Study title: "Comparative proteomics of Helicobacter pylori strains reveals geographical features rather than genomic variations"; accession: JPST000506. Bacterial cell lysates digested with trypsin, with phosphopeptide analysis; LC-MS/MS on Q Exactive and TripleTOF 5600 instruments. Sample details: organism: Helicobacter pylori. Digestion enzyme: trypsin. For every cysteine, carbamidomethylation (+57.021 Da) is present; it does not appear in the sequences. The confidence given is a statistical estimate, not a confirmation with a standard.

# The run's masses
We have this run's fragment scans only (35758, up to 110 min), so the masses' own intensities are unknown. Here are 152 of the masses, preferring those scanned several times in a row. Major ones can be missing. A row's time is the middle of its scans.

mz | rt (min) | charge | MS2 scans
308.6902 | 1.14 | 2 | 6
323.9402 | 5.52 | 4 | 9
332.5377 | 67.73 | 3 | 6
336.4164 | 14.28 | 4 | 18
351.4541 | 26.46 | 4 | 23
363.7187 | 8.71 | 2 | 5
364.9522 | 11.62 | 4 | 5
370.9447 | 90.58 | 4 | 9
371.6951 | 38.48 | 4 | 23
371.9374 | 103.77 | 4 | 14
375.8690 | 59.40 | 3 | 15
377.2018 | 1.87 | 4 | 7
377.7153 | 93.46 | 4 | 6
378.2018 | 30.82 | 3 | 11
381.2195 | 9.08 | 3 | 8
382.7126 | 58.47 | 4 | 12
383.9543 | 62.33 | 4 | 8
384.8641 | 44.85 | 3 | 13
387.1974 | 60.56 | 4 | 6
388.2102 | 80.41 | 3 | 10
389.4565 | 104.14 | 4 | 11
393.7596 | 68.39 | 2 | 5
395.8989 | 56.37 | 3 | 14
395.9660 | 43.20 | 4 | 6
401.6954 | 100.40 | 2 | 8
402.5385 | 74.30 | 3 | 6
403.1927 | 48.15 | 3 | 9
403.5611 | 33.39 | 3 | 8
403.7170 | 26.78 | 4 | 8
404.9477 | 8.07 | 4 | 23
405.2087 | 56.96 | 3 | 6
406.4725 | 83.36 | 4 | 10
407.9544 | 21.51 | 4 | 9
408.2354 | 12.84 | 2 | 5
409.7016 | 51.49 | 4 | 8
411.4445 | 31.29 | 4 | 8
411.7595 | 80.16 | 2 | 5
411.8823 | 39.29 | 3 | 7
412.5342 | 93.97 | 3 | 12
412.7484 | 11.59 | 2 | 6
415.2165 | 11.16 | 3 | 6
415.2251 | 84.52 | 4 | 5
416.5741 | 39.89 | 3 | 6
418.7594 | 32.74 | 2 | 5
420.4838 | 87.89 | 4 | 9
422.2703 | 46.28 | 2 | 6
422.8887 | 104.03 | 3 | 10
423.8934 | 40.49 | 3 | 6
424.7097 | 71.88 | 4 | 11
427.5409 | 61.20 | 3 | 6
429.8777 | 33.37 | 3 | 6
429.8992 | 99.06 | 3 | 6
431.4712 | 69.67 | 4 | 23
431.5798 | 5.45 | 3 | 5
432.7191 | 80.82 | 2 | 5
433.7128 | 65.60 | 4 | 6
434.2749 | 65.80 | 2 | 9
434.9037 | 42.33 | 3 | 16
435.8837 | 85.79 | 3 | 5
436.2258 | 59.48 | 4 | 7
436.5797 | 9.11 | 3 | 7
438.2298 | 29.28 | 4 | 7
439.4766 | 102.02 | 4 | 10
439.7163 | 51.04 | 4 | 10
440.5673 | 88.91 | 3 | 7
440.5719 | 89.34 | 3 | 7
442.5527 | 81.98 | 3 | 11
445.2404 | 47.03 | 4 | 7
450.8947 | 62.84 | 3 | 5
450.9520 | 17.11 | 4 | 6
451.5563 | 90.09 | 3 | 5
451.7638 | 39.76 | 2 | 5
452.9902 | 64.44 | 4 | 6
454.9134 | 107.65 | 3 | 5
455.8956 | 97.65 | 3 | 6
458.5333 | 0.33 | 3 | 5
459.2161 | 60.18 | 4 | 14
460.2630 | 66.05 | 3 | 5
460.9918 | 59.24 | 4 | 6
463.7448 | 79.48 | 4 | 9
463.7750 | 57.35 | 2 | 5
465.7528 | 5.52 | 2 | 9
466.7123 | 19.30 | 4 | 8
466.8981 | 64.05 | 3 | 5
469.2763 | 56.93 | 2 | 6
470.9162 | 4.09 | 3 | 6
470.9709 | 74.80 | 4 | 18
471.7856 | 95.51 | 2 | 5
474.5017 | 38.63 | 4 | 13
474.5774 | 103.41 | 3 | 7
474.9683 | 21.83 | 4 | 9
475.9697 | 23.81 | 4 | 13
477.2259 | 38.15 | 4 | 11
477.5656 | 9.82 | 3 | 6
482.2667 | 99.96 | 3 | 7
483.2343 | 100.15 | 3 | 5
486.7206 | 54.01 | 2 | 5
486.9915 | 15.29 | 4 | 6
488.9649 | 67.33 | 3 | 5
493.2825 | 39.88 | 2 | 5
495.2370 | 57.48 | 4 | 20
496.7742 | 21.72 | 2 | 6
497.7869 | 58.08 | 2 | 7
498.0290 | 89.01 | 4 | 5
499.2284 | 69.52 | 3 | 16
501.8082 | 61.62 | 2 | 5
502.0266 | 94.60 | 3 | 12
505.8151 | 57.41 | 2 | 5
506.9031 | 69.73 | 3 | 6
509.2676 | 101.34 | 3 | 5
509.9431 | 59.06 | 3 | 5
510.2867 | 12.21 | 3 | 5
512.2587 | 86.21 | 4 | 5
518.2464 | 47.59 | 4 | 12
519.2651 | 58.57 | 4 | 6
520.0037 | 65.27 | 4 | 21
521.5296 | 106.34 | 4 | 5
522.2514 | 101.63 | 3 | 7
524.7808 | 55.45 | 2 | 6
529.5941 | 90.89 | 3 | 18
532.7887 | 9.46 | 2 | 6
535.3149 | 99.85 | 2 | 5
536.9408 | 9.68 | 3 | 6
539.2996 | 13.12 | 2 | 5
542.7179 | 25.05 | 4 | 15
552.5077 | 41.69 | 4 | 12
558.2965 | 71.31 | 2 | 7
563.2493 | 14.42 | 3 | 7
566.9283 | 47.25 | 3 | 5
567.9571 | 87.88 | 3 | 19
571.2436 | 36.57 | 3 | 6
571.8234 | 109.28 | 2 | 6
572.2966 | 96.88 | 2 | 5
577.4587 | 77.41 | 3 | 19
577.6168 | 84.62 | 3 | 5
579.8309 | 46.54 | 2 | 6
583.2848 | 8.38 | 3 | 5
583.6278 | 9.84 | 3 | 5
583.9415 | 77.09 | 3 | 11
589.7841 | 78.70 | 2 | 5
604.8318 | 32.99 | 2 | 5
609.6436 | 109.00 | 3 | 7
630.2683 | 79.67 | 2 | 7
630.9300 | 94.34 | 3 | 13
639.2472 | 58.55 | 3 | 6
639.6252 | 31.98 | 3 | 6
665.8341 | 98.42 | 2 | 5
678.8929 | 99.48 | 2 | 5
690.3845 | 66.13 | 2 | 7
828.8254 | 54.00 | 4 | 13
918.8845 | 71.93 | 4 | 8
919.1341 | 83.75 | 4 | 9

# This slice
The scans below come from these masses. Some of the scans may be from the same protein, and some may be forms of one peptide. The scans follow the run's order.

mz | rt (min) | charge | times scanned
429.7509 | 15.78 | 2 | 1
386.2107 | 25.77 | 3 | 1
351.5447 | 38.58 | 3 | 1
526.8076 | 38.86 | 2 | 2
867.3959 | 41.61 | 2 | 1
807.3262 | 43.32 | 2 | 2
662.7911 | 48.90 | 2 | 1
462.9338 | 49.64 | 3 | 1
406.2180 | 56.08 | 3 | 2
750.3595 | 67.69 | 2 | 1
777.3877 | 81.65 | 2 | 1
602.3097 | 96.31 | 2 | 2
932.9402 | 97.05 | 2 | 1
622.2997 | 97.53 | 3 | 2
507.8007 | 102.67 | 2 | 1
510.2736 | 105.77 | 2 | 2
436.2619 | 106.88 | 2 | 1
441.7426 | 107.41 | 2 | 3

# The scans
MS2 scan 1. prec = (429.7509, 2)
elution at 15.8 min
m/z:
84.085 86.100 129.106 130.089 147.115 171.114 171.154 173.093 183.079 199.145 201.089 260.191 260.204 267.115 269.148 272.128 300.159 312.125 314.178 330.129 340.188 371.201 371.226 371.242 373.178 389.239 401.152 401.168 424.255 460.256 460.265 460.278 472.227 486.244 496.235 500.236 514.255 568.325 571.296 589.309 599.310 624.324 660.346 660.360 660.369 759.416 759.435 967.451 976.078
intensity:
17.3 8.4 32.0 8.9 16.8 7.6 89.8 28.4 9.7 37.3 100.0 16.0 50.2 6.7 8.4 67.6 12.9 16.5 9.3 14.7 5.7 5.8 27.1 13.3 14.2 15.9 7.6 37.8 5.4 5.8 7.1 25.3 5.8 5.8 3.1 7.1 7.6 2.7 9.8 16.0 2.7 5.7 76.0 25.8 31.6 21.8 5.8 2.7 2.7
Sequence: VVAEAELK
Match confidence: very high
Source protein: 3-hydroxyacyl-[acyl-carrier-protein] dehydratase FabZ (fabZ, A0A0J8JTU1)
Peak assignments: AEA internal at 272.13, AEAE internal at 401.17, b2 at 199.15, y3-H2O at 371.23, y6 at 660.36, y4 at 460.28, y7 at 759.42, y1 at 147.12, y5 at 589.31, y3 at 389.24, EAE internal at 330.13, VAE internal at 300.16, y1-NH3 at 130.09, b6 at 599.31

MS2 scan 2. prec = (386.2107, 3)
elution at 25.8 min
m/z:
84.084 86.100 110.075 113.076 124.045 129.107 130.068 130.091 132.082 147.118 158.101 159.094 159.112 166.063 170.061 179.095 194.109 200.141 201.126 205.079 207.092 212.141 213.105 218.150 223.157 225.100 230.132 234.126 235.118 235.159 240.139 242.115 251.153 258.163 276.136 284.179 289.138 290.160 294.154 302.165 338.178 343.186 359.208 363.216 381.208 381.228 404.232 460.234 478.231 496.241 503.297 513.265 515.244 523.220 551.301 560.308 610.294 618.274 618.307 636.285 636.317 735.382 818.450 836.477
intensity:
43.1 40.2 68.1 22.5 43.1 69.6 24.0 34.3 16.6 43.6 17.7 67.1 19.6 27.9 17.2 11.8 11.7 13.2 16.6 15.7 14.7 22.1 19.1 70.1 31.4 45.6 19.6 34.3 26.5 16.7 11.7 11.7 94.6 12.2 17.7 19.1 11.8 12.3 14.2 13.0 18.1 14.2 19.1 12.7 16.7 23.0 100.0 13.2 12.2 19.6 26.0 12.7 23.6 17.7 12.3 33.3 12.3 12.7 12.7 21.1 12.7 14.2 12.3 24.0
Sequence: LHSTGTGVWAK
Match confidence: very high
Source protein: Arginine decarboxylase (B0X69_01055, A0A1Q2SC90)
Peak assignments: y3 at 404.23, b2 at 251.15, y2 at 218.15, imm. W at 159.09, y5 at 560.31, a2 at 223.16, y4 at 503.30, b3 at 338.18, y2-NH3 at 201.13, b8-H2O at 735.38, y2-H2O at 200.14, y10-H2O²⁺ at 513.27, b7-H2O at 636.32

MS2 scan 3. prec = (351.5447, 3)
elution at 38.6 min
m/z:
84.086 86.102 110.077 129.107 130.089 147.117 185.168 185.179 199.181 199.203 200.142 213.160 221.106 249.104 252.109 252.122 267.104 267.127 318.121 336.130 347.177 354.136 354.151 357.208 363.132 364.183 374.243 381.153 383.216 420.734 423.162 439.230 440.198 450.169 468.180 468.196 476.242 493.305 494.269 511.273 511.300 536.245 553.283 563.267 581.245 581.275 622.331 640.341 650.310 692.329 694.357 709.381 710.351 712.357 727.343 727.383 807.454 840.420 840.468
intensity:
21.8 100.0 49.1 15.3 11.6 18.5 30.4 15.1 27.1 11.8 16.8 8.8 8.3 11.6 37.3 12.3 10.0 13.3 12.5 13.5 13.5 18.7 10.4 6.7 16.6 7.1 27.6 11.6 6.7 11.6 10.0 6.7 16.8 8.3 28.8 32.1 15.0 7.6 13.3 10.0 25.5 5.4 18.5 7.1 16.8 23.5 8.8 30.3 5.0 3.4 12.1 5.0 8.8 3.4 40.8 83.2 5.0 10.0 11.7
Sequence: VLLSEHNIK
Match confidence: very high
Source protein: Flavin-dependent thymidylate synthase (thyX, Q9ZJ93)
Peak assignments: y6 at 727.38, a2 at 185.17, y5 at 640.34, y3 at 374.24, y4 at 511.30, y4-NH3 at 494.27, y7 at 840.47, EHN internal at 381.15, y7²⁺ at 420.73, b2 at 213.16, y5-H2O at 622.33, y6-NH3 at 710.35, y3-NH3 at 357.21

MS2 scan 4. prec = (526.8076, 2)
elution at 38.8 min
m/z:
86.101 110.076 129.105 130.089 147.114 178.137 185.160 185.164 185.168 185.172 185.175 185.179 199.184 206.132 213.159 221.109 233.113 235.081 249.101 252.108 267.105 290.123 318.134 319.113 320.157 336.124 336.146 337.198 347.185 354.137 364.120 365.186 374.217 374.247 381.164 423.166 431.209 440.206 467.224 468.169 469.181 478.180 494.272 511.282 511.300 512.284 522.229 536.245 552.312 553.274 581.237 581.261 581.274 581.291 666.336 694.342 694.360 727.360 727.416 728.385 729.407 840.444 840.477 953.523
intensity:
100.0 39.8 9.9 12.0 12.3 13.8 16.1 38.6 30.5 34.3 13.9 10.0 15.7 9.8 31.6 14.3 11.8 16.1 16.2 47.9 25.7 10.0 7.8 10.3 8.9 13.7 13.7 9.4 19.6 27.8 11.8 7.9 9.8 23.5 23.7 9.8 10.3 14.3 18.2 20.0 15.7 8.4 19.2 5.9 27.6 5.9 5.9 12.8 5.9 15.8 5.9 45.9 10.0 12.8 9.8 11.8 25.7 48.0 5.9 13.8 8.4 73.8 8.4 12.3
Same neutral mass as scan 3, at another charge and at about the same time. Shared peaks include that scan's b2, y3 and y4.
Sequence: VLLSEHNIK
Match confidence: very high
Source protein: Flavin-dependent thymidylate synthase (thyX, Q9ZJ93)
Peak assignments: y7 at 840.44, y6 at 727.36, a2 at 185.16, b2 at 213.16, y4 at 511.30, y3 at 374.25, y4-NH3 at 494.27, LSEH internal at 467.22, y1 at 147.11, y8 at 953.52

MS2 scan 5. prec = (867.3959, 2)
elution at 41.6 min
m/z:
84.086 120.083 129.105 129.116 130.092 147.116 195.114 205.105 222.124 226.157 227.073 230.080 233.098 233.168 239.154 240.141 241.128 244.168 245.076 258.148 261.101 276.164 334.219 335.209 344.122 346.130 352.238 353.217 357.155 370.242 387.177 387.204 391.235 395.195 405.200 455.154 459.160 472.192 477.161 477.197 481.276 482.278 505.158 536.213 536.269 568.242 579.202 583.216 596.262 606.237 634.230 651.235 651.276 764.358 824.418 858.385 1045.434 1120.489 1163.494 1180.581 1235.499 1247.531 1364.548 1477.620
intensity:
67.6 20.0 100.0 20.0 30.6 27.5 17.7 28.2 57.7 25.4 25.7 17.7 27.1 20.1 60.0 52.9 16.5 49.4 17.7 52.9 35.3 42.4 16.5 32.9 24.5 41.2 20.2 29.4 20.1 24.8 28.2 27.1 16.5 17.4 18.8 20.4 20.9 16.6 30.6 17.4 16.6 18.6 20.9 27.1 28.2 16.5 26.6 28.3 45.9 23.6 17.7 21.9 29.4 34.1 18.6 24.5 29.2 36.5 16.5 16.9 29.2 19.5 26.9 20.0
Sequence: QKIEDNNQLDMEEK
Match confidence: very high
Source protein: Arginine decarboxylase (B0X69_01055, A0A1Q2SC90)
Peak assignments: b2-H2O at 239.15, y2-H2O at 258.15, y9 at 1120.49, y6 at 764.36, b3-NH3 at 353.22, y5 at 651.28, y10 at 1235.50, y11 at 1364.55, b3 at 370.24, precursor-H2O²⁺ at 858.39, DMEE internal at 505.16, b3-H2O at 352.24, y12 at 1477.62, y3 at 405.20, y5-NH3 at 634.23, b10-H2O at 1180.58, b4-H2O at 481.28

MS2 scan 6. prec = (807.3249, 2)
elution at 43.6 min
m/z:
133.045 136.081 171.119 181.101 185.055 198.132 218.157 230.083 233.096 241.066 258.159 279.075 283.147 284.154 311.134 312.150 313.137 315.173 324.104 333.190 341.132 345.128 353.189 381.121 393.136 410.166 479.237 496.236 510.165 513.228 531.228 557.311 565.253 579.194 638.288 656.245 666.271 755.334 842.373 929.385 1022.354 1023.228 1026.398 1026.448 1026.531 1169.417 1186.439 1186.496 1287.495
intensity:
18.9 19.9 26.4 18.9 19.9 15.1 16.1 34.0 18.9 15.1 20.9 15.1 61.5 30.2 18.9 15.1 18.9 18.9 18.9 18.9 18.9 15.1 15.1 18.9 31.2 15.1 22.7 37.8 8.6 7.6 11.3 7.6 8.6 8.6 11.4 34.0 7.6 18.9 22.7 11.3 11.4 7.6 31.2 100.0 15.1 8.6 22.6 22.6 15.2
Sequence: DNPTCPSSVCYGEK
Match confidence: high
Source protein: Outer membrane beta-barrel protein (DD751_04315, A0A496H5X1)
Peak assignments: y9 at 1026.45, y4 at 496.24, y7 at 842.37, CYG internal at 381.12, y6 at 755.33, b4-H2O at 410.17, CYGE internal at 510.17

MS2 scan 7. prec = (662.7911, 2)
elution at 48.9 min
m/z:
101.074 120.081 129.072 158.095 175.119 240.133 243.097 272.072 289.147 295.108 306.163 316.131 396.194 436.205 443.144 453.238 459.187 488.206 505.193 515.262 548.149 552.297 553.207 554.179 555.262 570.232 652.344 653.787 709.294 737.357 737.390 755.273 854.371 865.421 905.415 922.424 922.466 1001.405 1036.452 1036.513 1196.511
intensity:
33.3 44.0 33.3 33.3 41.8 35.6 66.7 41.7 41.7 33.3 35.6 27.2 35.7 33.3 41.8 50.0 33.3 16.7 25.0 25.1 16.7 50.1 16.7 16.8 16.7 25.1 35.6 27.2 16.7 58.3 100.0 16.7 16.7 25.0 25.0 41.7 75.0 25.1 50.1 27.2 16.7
Sequence: QCNGQGQVFMR
Match confidence: very high
Source protein: Chaperone protein DnaJ (dnaJ, A0AB73QFQ2)
Peak assignments: y6 at 737.39, y8 at 922.47, y4 at 552.30, y3 at 453.24, imm. F at 120.08, y1 at 175.12, b4-NH3 at 443.14, b2-NH3 at 272.07, y2 at 306.16, y1-NH3 at 158.10, y3-NH3 at 436.21, precursor-H2O²⁺ at 653.79, y9 at 1036.51, y7 at 865.42, y8-NH3 at 905.42, b8-H2O at 854.37, y10 at 1196.51

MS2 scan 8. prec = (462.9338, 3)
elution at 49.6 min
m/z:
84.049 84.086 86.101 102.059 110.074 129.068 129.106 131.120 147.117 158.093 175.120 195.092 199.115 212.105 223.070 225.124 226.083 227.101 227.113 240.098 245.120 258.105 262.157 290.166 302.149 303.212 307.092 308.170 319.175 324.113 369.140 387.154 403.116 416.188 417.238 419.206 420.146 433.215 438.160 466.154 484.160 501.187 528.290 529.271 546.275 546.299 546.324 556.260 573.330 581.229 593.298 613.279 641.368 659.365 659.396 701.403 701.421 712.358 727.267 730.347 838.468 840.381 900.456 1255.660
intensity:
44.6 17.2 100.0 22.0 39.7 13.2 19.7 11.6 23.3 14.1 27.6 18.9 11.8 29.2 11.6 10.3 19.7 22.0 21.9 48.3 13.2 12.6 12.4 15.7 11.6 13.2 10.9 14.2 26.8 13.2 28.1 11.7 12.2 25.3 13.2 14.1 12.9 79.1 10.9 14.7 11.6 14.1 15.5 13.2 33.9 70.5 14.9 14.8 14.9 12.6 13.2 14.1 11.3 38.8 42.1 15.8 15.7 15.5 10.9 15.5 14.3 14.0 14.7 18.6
Sequence: LQGIHHGVELGVK
Match confidence: high
Source protein: Outer membrane protein (F7218_00640, A0A7K1NYW6)
Peak assignments: imm. H at 110.07, y7 at 701.42, y11²⁺ at 573.33, y8 at 838.47, b2-NH3 at 225.12

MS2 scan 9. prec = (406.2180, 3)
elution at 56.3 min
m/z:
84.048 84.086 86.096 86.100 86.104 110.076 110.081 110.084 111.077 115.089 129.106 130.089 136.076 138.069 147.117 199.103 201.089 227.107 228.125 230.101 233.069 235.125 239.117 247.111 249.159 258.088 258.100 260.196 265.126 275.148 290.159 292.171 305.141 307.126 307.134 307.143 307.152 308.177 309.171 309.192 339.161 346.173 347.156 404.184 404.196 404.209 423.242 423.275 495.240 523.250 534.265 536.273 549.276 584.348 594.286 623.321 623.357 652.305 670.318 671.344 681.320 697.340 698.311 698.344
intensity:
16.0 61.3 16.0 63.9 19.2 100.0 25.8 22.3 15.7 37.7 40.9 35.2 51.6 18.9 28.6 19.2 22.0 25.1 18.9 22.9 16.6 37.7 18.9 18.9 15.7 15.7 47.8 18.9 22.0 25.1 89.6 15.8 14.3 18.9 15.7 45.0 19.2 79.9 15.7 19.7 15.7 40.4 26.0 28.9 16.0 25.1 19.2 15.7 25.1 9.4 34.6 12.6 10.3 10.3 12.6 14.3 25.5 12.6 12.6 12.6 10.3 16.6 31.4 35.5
Sequence: unknown

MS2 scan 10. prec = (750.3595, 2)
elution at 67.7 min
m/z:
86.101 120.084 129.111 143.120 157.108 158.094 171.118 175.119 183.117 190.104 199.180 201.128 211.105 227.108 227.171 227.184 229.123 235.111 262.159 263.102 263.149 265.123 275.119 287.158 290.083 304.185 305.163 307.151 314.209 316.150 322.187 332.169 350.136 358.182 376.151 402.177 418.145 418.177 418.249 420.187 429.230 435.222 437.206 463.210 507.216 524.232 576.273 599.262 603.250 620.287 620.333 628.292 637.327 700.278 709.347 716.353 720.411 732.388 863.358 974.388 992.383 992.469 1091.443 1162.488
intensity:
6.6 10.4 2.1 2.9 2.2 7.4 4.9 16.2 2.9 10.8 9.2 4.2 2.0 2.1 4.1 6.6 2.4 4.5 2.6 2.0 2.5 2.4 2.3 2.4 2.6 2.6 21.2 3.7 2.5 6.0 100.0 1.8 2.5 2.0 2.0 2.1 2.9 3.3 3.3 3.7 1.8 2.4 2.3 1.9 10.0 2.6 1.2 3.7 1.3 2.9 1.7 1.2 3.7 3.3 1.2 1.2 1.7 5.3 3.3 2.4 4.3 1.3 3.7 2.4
Sequence: M(+15.99)LDIKYHNM(+15.99)FR
Match confidence: high
Source protein: Type II toxin-antitoxin system mRNA interferase toxin, RelE/StbE family (HK440_07940, A0AAE7AS33)
Peak assignments: y2 at 322.19, y2-NH3 at 305.16, y1 at 175.12, imm. F at 120.08, y1-NH3 at 158.09, y1-H2O at 157.11, b3 at 376.15

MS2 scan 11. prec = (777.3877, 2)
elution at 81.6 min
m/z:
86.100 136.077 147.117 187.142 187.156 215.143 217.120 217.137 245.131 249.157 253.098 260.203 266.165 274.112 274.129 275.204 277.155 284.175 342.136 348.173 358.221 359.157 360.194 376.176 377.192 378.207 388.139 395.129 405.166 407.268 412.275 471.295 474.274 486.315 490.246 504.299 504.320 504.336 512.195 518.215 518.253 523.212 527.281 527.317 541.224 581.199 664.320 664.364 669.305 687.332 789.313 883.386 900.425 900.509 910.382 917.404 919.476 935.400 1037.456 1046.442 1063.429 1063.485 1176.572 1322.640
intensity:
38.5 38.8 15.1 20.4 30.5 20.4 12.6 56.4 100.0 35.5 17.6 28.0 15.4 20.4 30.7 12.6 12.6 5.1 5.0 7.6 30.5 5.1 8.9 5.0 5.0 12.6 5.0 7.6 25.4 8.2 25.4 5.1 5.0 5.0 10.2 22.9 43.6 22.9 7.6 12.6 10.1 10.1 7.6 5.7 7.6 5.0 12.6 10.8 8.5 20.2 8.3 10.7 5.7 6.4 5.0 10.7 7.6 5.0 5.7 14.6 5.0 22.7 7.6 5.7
Sequence: TLYIYNVCDHKK
Match confidence: very high
Source protein: Saccharopine dehydrogenase family protein (HGK51_07295, A0ABD7CEK2)
Peak assignments: imm. Y at 136.08, y8 at 1063.49, a2 at 187.14, b2 at 215.14, y5 at 687.33, y8-NH3 at 1046.44, y2 at 275.20, b3 at 378.21, y7-NH3 at 883.39, b3-H2O at 360.19, y5-H2O at 669.31, y9 at 1176.57, y4 at 527.28, y7 at 900.43, y10-NH3 at 1322.64

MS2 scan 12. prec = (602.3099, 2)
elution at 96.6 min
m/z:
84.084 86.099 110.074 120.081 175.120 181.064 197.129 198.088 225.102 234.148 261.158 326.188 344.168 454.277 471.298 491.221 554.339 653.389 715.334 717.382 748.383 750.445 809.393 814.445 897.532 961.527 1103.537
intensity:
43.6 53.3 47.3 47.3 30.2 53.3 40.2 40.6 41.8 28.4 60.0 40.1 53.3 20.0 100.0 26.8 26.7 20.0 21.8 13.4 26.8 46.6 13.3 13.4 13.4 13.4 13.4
Sequence: QNFPVM(+15.99)PLNK
Match confidence: very high
Source protein: Arginine decarboxylase (B0X69_01055, A0A1Q2SC90)
Peak assignments: y4 at 471.30, y2 at 261.16, imm. L/I at 86.10, PVM(+15.99) internal at 344.17, imm. F at 120.08, b2-H2O at 225.10, y5-CH4SO at 554.34, b6-H2O at 715.33, y8-CH4SO at 897.53, y8 at 961.53

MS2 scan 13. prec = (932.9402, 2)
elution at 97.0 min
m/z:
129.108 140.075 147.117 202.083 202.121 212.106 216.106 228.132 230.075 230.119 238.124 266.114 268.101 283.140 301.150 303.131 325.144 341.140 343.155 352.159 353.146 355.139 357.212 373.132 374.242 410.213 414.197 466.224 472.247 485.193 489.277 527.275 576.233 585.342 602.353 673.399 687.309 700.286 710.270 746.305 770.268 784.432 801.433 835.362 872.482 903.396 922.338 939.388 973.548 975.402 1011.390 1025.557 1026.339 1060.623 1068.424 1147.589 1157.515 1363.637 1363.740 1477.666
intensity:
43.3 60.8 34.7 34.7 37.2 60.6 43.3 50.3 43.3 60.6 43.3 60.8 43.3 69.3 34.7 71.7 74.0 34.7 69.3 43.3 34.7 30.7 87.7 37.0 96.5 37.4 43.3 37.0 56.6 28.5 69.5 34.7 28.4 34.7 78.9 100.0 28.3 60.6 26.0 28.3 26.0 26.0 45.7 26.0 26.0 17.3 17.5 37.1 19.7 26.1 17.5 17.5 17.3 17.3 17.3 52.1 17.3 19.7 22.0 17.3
Sequence: QTASNTDSSTAQAIDNLK
Match confidence: high
Source protein: Outer membrane protein (F7218_00640, A0A7K1NYW6) (or a close relative)
Peak assignments: y6 at 673.40, y3 at 374.24, y3-NH3 at 357.21, y5 at 602.35, SNT internal at 303.13, b3-H2O at 283.14, b2-H2O at 212.11, b7-H2O at 700.29, y4-NH3 at 472.25, y11 at 1147.59, y7 at 801.43, AIDN internal at 414.20, a2 at 202.12, b3 at 301.15, b5-NH3 at 485.19, b10-H2O at 975.40, y7-NH3 at 784.43, y8 at 872.48, y9 at 973.55

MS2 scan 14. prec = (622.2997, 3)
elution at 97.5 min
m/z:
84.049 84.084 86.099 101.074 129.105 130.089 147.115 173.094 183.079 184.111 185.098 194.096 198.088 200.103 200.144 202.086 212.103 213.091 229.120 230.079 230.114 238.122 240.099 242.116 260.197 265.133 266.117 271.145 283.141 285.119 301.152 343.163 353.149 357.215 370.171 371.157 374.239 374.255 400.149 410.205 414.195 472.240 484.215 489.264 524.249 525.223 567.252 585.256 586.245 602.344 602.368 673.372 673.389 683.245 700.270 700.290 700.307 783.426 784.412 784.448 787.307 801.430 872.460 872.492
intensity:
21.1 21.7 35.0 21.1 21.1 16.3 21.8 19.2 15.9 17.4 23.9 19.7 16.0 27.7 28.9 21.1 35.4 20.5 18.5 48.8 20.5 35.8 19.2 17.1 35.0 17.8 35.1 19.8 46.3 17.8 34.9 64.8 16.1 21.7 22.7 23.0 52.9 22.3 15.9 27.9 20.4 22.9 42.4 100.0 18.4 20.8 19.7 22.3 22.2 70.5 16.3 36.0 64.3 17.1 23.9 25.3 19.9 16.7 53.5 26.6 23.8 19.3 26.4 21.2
Same neutral mass as scan 13, at another charge and at about the same time. Shared peaks include scan 13's b3, y3, y5, y6, y7 and y8.
Sequence: QTASNTDSSTAQAIDNLK
Match confidence: very high
Source protein: Outer membrane protein (F7218_00640, A0A7K1NYW6) (or a close relative)
Peak assignments: y4 at 489.26, y5 at 602.34, IDN internal at 343.16, y6 at 673.39, y7-NH3 at 784.41, y3 at 374.24, DN internal at 230.08, b3-H2O at 283.14, b5-H2O at 484.22, b2-H2O at 212.10, y2 at 260.20, b3 at 301.15, AQ internal at 200.10, b7-H2O at 700.29, b8-H2O at 787.31, b4-NH3 at 371.16, y4-NH3 at 472.24, b4-H2O at 370.17, b6-H2O at 585.26, b6-NH3 at 586.25, y1 at 147.12, y3-NH3 at 357.22, y8 at 872.49, b2-NH3 at 213.09, b2 at 230.11, y7 at 801.43, TA internal at 173.09, ID internal at 229.12, y7-H2O at 783.43, y1-NH3 at 130.09

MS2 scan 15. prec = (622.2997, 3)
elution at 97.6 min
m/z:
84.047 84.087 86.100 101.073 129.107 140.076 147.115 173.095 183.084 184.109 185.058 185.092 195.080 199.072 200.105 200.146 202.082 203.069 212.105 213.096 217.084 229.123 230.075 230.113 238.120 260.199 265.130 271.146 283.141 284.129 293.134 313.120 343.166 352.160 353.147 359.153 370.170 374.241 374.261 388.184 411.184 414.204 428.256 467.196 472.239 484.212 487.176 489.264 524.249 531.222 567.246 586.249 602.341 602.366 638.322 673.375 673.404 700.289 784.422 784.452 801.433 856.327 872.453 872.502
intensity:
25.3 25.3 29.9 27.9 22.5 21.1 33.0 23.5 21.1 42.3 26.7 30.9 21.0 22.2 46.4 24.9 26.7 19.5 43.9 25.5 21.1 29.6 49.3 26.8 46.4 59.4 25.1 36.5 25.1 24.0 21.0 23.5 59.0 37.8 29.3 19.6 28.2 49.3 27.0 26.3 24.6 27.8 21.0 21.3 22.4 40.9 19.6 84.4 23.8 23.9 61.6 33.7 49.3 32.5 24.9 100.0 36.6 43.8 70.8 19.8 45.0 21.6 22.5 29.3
The same precursor as scan 14 and at about the same time. The peaks in common include that scan's b2, y1, y2, y3, y4, y5, y6 and y7.
Sequence: QTASNTDSSTAQAIDNLK
Match confidence: very high
Source protein: Outer membrane protein (F7218_00640, A0A7K1NYW6) (or a close relative)
Peak assignments: y6 at 673.38, y4 at 489.26, y7-NH3 at 784.42, y2 at 260.20, y3 at 374.24, y5 at 602.34, y7 at 801.43, b2-H2O at 212.11, b7-H2O at 700.29, b5-H2O at 484.21, b6-NH3 at 586.25, y1 at 147.12, b4-H2O at 370.17, a1 at 101.07, b2 at 230.11, b4 at 388.18, b3-H2O at 283.14, b3-NH3 at 284.13, y4-NH3 at 472.24

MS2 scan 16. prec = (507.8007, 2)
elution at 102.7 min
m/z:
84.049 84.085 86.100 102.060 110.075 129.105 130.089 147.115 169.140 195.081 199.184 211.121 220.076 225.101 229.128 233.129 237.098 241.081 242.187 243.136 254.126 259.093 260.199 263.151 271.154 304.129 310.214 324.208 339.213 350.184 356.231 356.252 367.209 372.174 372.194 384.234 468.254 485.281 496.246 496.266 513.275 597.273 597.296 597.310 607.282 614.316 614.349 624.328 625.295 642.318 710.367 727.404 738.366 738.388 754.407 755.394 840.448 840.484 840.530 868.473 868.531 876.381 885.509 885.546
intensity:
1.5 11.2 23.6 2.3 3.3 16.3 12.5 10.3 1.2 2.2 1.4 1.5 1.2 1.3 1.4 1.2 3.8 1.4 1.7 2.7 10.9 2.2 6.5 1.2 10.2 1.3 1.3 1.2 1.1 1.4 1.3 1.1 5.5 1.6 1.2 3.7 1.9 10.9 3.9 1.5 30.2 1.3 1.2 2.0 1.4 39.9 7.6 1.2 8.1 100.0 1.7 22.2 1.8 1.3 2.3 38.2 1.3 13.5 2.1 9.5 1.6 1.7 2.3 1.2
Sequence: INREELLK
Match confidence: very high
Source protein: Phosphogluconate dehydratase (edd, P56111)
Peak assignments: b5 at 642.32, b6 at 755.39, b4 at 513.28, a6 at 727.40, a4 at 485.28, y1 at 147.12, b7 at 868.47, b5-NH3 at 625.30, y5-NH3 at 614.35, y2 at 260.20, b3-NH3 at 367.21, b4-NH3 at 496.25, b3 at 384.23, EE internal at 259.09, y2-H2O at 242.19, EEL internal at 372.17, EE-H2O internal at 241.08, b6-NH3 at 738.39, y3-NH3 at 356.25

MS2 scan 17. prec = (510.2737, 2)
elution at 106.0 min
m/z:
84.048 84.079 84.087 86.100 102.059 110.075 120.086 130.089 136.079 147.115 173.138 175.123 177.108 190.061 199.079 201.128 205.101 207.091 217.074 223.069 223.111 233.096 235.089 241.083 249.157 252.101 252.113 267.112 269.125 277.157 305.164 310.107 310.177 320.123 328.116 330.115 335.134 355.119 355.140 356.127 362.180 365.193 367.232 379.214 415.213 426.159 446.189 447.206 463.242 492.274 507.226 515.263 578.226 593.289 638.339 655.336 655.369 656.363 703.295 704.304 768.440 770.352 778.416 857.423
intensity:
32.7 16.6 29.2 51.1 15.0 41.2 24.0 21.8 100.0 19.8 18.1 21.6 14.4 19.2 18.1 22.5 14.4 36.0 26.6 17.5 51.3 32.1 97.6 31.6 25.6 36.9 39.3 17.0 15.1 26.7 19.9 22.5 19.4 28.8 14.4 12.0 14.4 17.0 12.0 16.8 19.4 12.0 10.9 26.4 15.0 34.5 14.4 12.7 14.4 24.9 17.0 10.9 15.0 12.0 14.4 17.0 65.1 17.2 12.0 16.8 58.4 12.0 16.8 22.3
Sequence: NHIYLGFR
Match confidence: high
Source protein: Outer membrane beta-barrel protein (DD751_04315, A0A496H5X1)
Peak assignments: imm. Y at 136.08, b2-NH3 at 235.09, y5 at 655.37, y6 at 768.44, imm. L/I at 86.10, imm. H at 110.08, b2 at 252.11, y3 at 379.21, y1 at 175.12, y2-NH3 at 305.16, y3-NH3 at 362.18, y5-NH3 at 638.34, b3 at 365.19

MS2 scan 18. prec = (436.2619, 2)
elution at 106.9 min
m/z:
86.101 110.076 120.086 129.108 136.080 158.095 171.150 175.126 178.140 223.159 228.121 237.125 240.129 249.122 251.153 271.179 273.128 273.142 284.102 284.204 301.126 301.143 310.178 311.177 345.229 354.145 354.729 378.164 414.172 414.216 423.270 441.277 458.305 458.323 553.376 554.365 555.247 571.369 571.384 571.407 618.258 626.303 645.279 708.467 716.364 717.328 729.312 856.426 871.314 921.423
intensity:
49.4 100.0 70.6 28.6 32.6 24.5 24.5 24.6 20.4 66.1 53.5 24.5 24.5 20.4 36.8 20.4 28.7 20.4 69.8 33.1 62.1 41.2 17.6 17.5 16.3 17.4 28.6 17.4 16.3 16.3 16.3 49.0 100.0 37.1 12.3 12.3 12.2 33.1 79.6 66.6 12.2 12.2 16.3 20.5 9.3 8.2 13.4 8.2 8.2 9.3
Sequence: YHILGLR
Match confidence: high
Source protein: Outer membrane beta-barrel protein (DD751_04315, A0A496H5X1)
Peak assignments: y4 at 458.31, y5 at 571.38, b2 at 301.13, y4-NH3 at 441.28, y6²⁺ at 354.73, y1-NH3 at 158.10, y2-NH3 at 271.18, y3 at 345.23, b3 at 414.22, y5-NH3 at 554.37

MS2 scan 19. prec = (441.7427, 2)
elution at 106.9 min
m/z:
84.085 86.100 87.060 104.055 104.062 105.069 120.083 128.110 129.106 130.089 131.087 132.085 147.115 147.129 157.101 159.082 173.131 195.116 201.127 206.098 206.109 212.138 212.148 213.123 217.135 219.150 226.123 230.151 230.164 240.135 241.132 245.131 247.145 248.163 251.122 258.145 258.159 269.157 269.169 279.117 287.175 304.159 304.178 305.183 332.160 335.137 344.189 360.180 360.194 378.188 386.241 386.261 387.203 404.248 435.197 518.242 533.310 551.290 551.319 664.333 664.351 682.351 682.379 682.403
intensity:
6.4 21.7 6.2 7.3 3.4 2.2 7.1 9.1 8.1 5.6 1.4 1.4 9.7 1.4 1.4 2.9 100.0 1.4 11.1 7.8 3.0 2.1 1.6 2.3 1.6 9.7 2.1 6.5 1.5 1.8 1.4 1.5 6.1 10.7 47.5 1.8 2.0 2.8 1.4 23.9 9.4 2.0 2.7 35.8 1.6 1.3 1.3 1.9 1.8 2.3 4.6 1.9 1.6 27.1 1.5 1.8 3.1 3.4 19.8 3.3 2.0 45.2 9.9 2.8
Sequence: SIMFVGTK
Match confidence: very high
Source protein: Small ribosomal subunit protein uS2 (rpsB, P56009)
Peak assignments: a2 at 173.13, MF-CO internal at 251.12, y6 at 682.35, y3 at 305.18, y4 at 404.25, MF internal at 279.12, y5 at 551.32, b2 at 201.13, y2 at 248.16, FV-CO internal at 219.15, y1 at 147.12, y3-H2O at 287.18, imm. M at 104.06, imm. F at 120.08, y2-H2O at 230.15, FV internal at 247.15, y1-NH3 at 130.09, y4-H2O at 386.24, y5-H2O at 533.31, MFV internal at 378.19, y6-H2O at 664.35, VGT-H2O internal at 240.14, VGT internal at 258.15, b3 at 332.16, IM-CO internal at 217.14, IM internal at 245.13

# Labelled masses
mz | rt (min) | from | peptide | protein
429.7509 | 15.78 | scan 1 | VVAEAELK | fabZ
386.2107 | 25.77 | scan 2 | LHSTGTGVWAK | Arginine decarboxylase (A0A1Q2SC90)
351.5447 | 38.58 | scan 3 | VLLSEHNIK | thyX
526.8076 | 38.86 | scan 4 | VLLSEHNIK | thyX
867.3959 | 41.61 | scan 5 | QKIEDNNQLDMEEK | Arginine decarboxylase (A0A1Q2SC90)
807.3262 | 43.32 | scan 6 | DNPTCPSSVCYGEK | Outer membrane beta-barrel protein (A0A496H5X1)
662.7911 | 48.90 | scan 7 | QCNGQGQVFMR | dnaJ
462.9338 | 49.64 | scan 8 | LQGIHHGVELGVK | Outer membrane protein (A0A7K1NYW6)
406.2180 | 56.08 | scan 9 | unknown | -
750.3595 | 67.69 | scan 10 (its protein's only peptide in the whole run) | M(+15.99)LDIKYHNM(+15.99)FR | Type II toxin-antitoxin system mRNA interferase toxin, RelE/StbE family (A0AAE7AS33) (rests on one peptide)
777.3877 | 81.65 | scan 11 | TLYIYNVCDHKK | Saccharopine dehydrogenase family protein (A0ABD7CEK2)
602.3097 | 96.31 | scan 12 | QNFPVM(+15.99)PLNK | Arginine decarboxylase (A0A1Q2SC90)
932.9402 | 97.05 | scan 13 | QTASNTDSSTAQAIDNLK | Outer membrane protein (A0A7K1NYW6) (or a close relative)
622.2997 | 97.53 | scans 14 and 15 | QTASNTDSSTAQAIDNLK | Outer membrane protein (A0A7K1NYW6) (or a close relative)
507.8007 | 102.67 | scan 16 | INREELLK | edd
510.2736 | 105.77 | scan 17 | NHIYLGFR | Outer membrane beta-barrel protein (A0A496H5X1)
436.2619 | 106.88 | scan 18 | YHILGLR | Outer membrane beta-barrel protein (A0A496H5X1)
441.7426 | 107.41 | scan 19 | SIMFVGTK | rpsB

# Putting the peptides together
- Scans 2, 5 and 12: 3 peptides of Arginine decarboxylase (B0X69_01055, A0A1Q2SC90). These scans cover residues 190-200, 462-471 and 581-594 of its 615 residues.
- Scans 6, 17 and 18: 3 peptides of Outer membrane beta-barrel protein (DD751_04315, A0A496H5X1). These scans cover residues 37-44, 62-75 and 101-107 of its 305 residues.
- Scans 8, 13, 14 and 15: 2 peptides of Outer membrane protein (F7218_00640, A0A7K1NYW6). These scans cover residues 64-81 and 447-459 of its 491 residues. 1 of the peptides could also come from a close relative.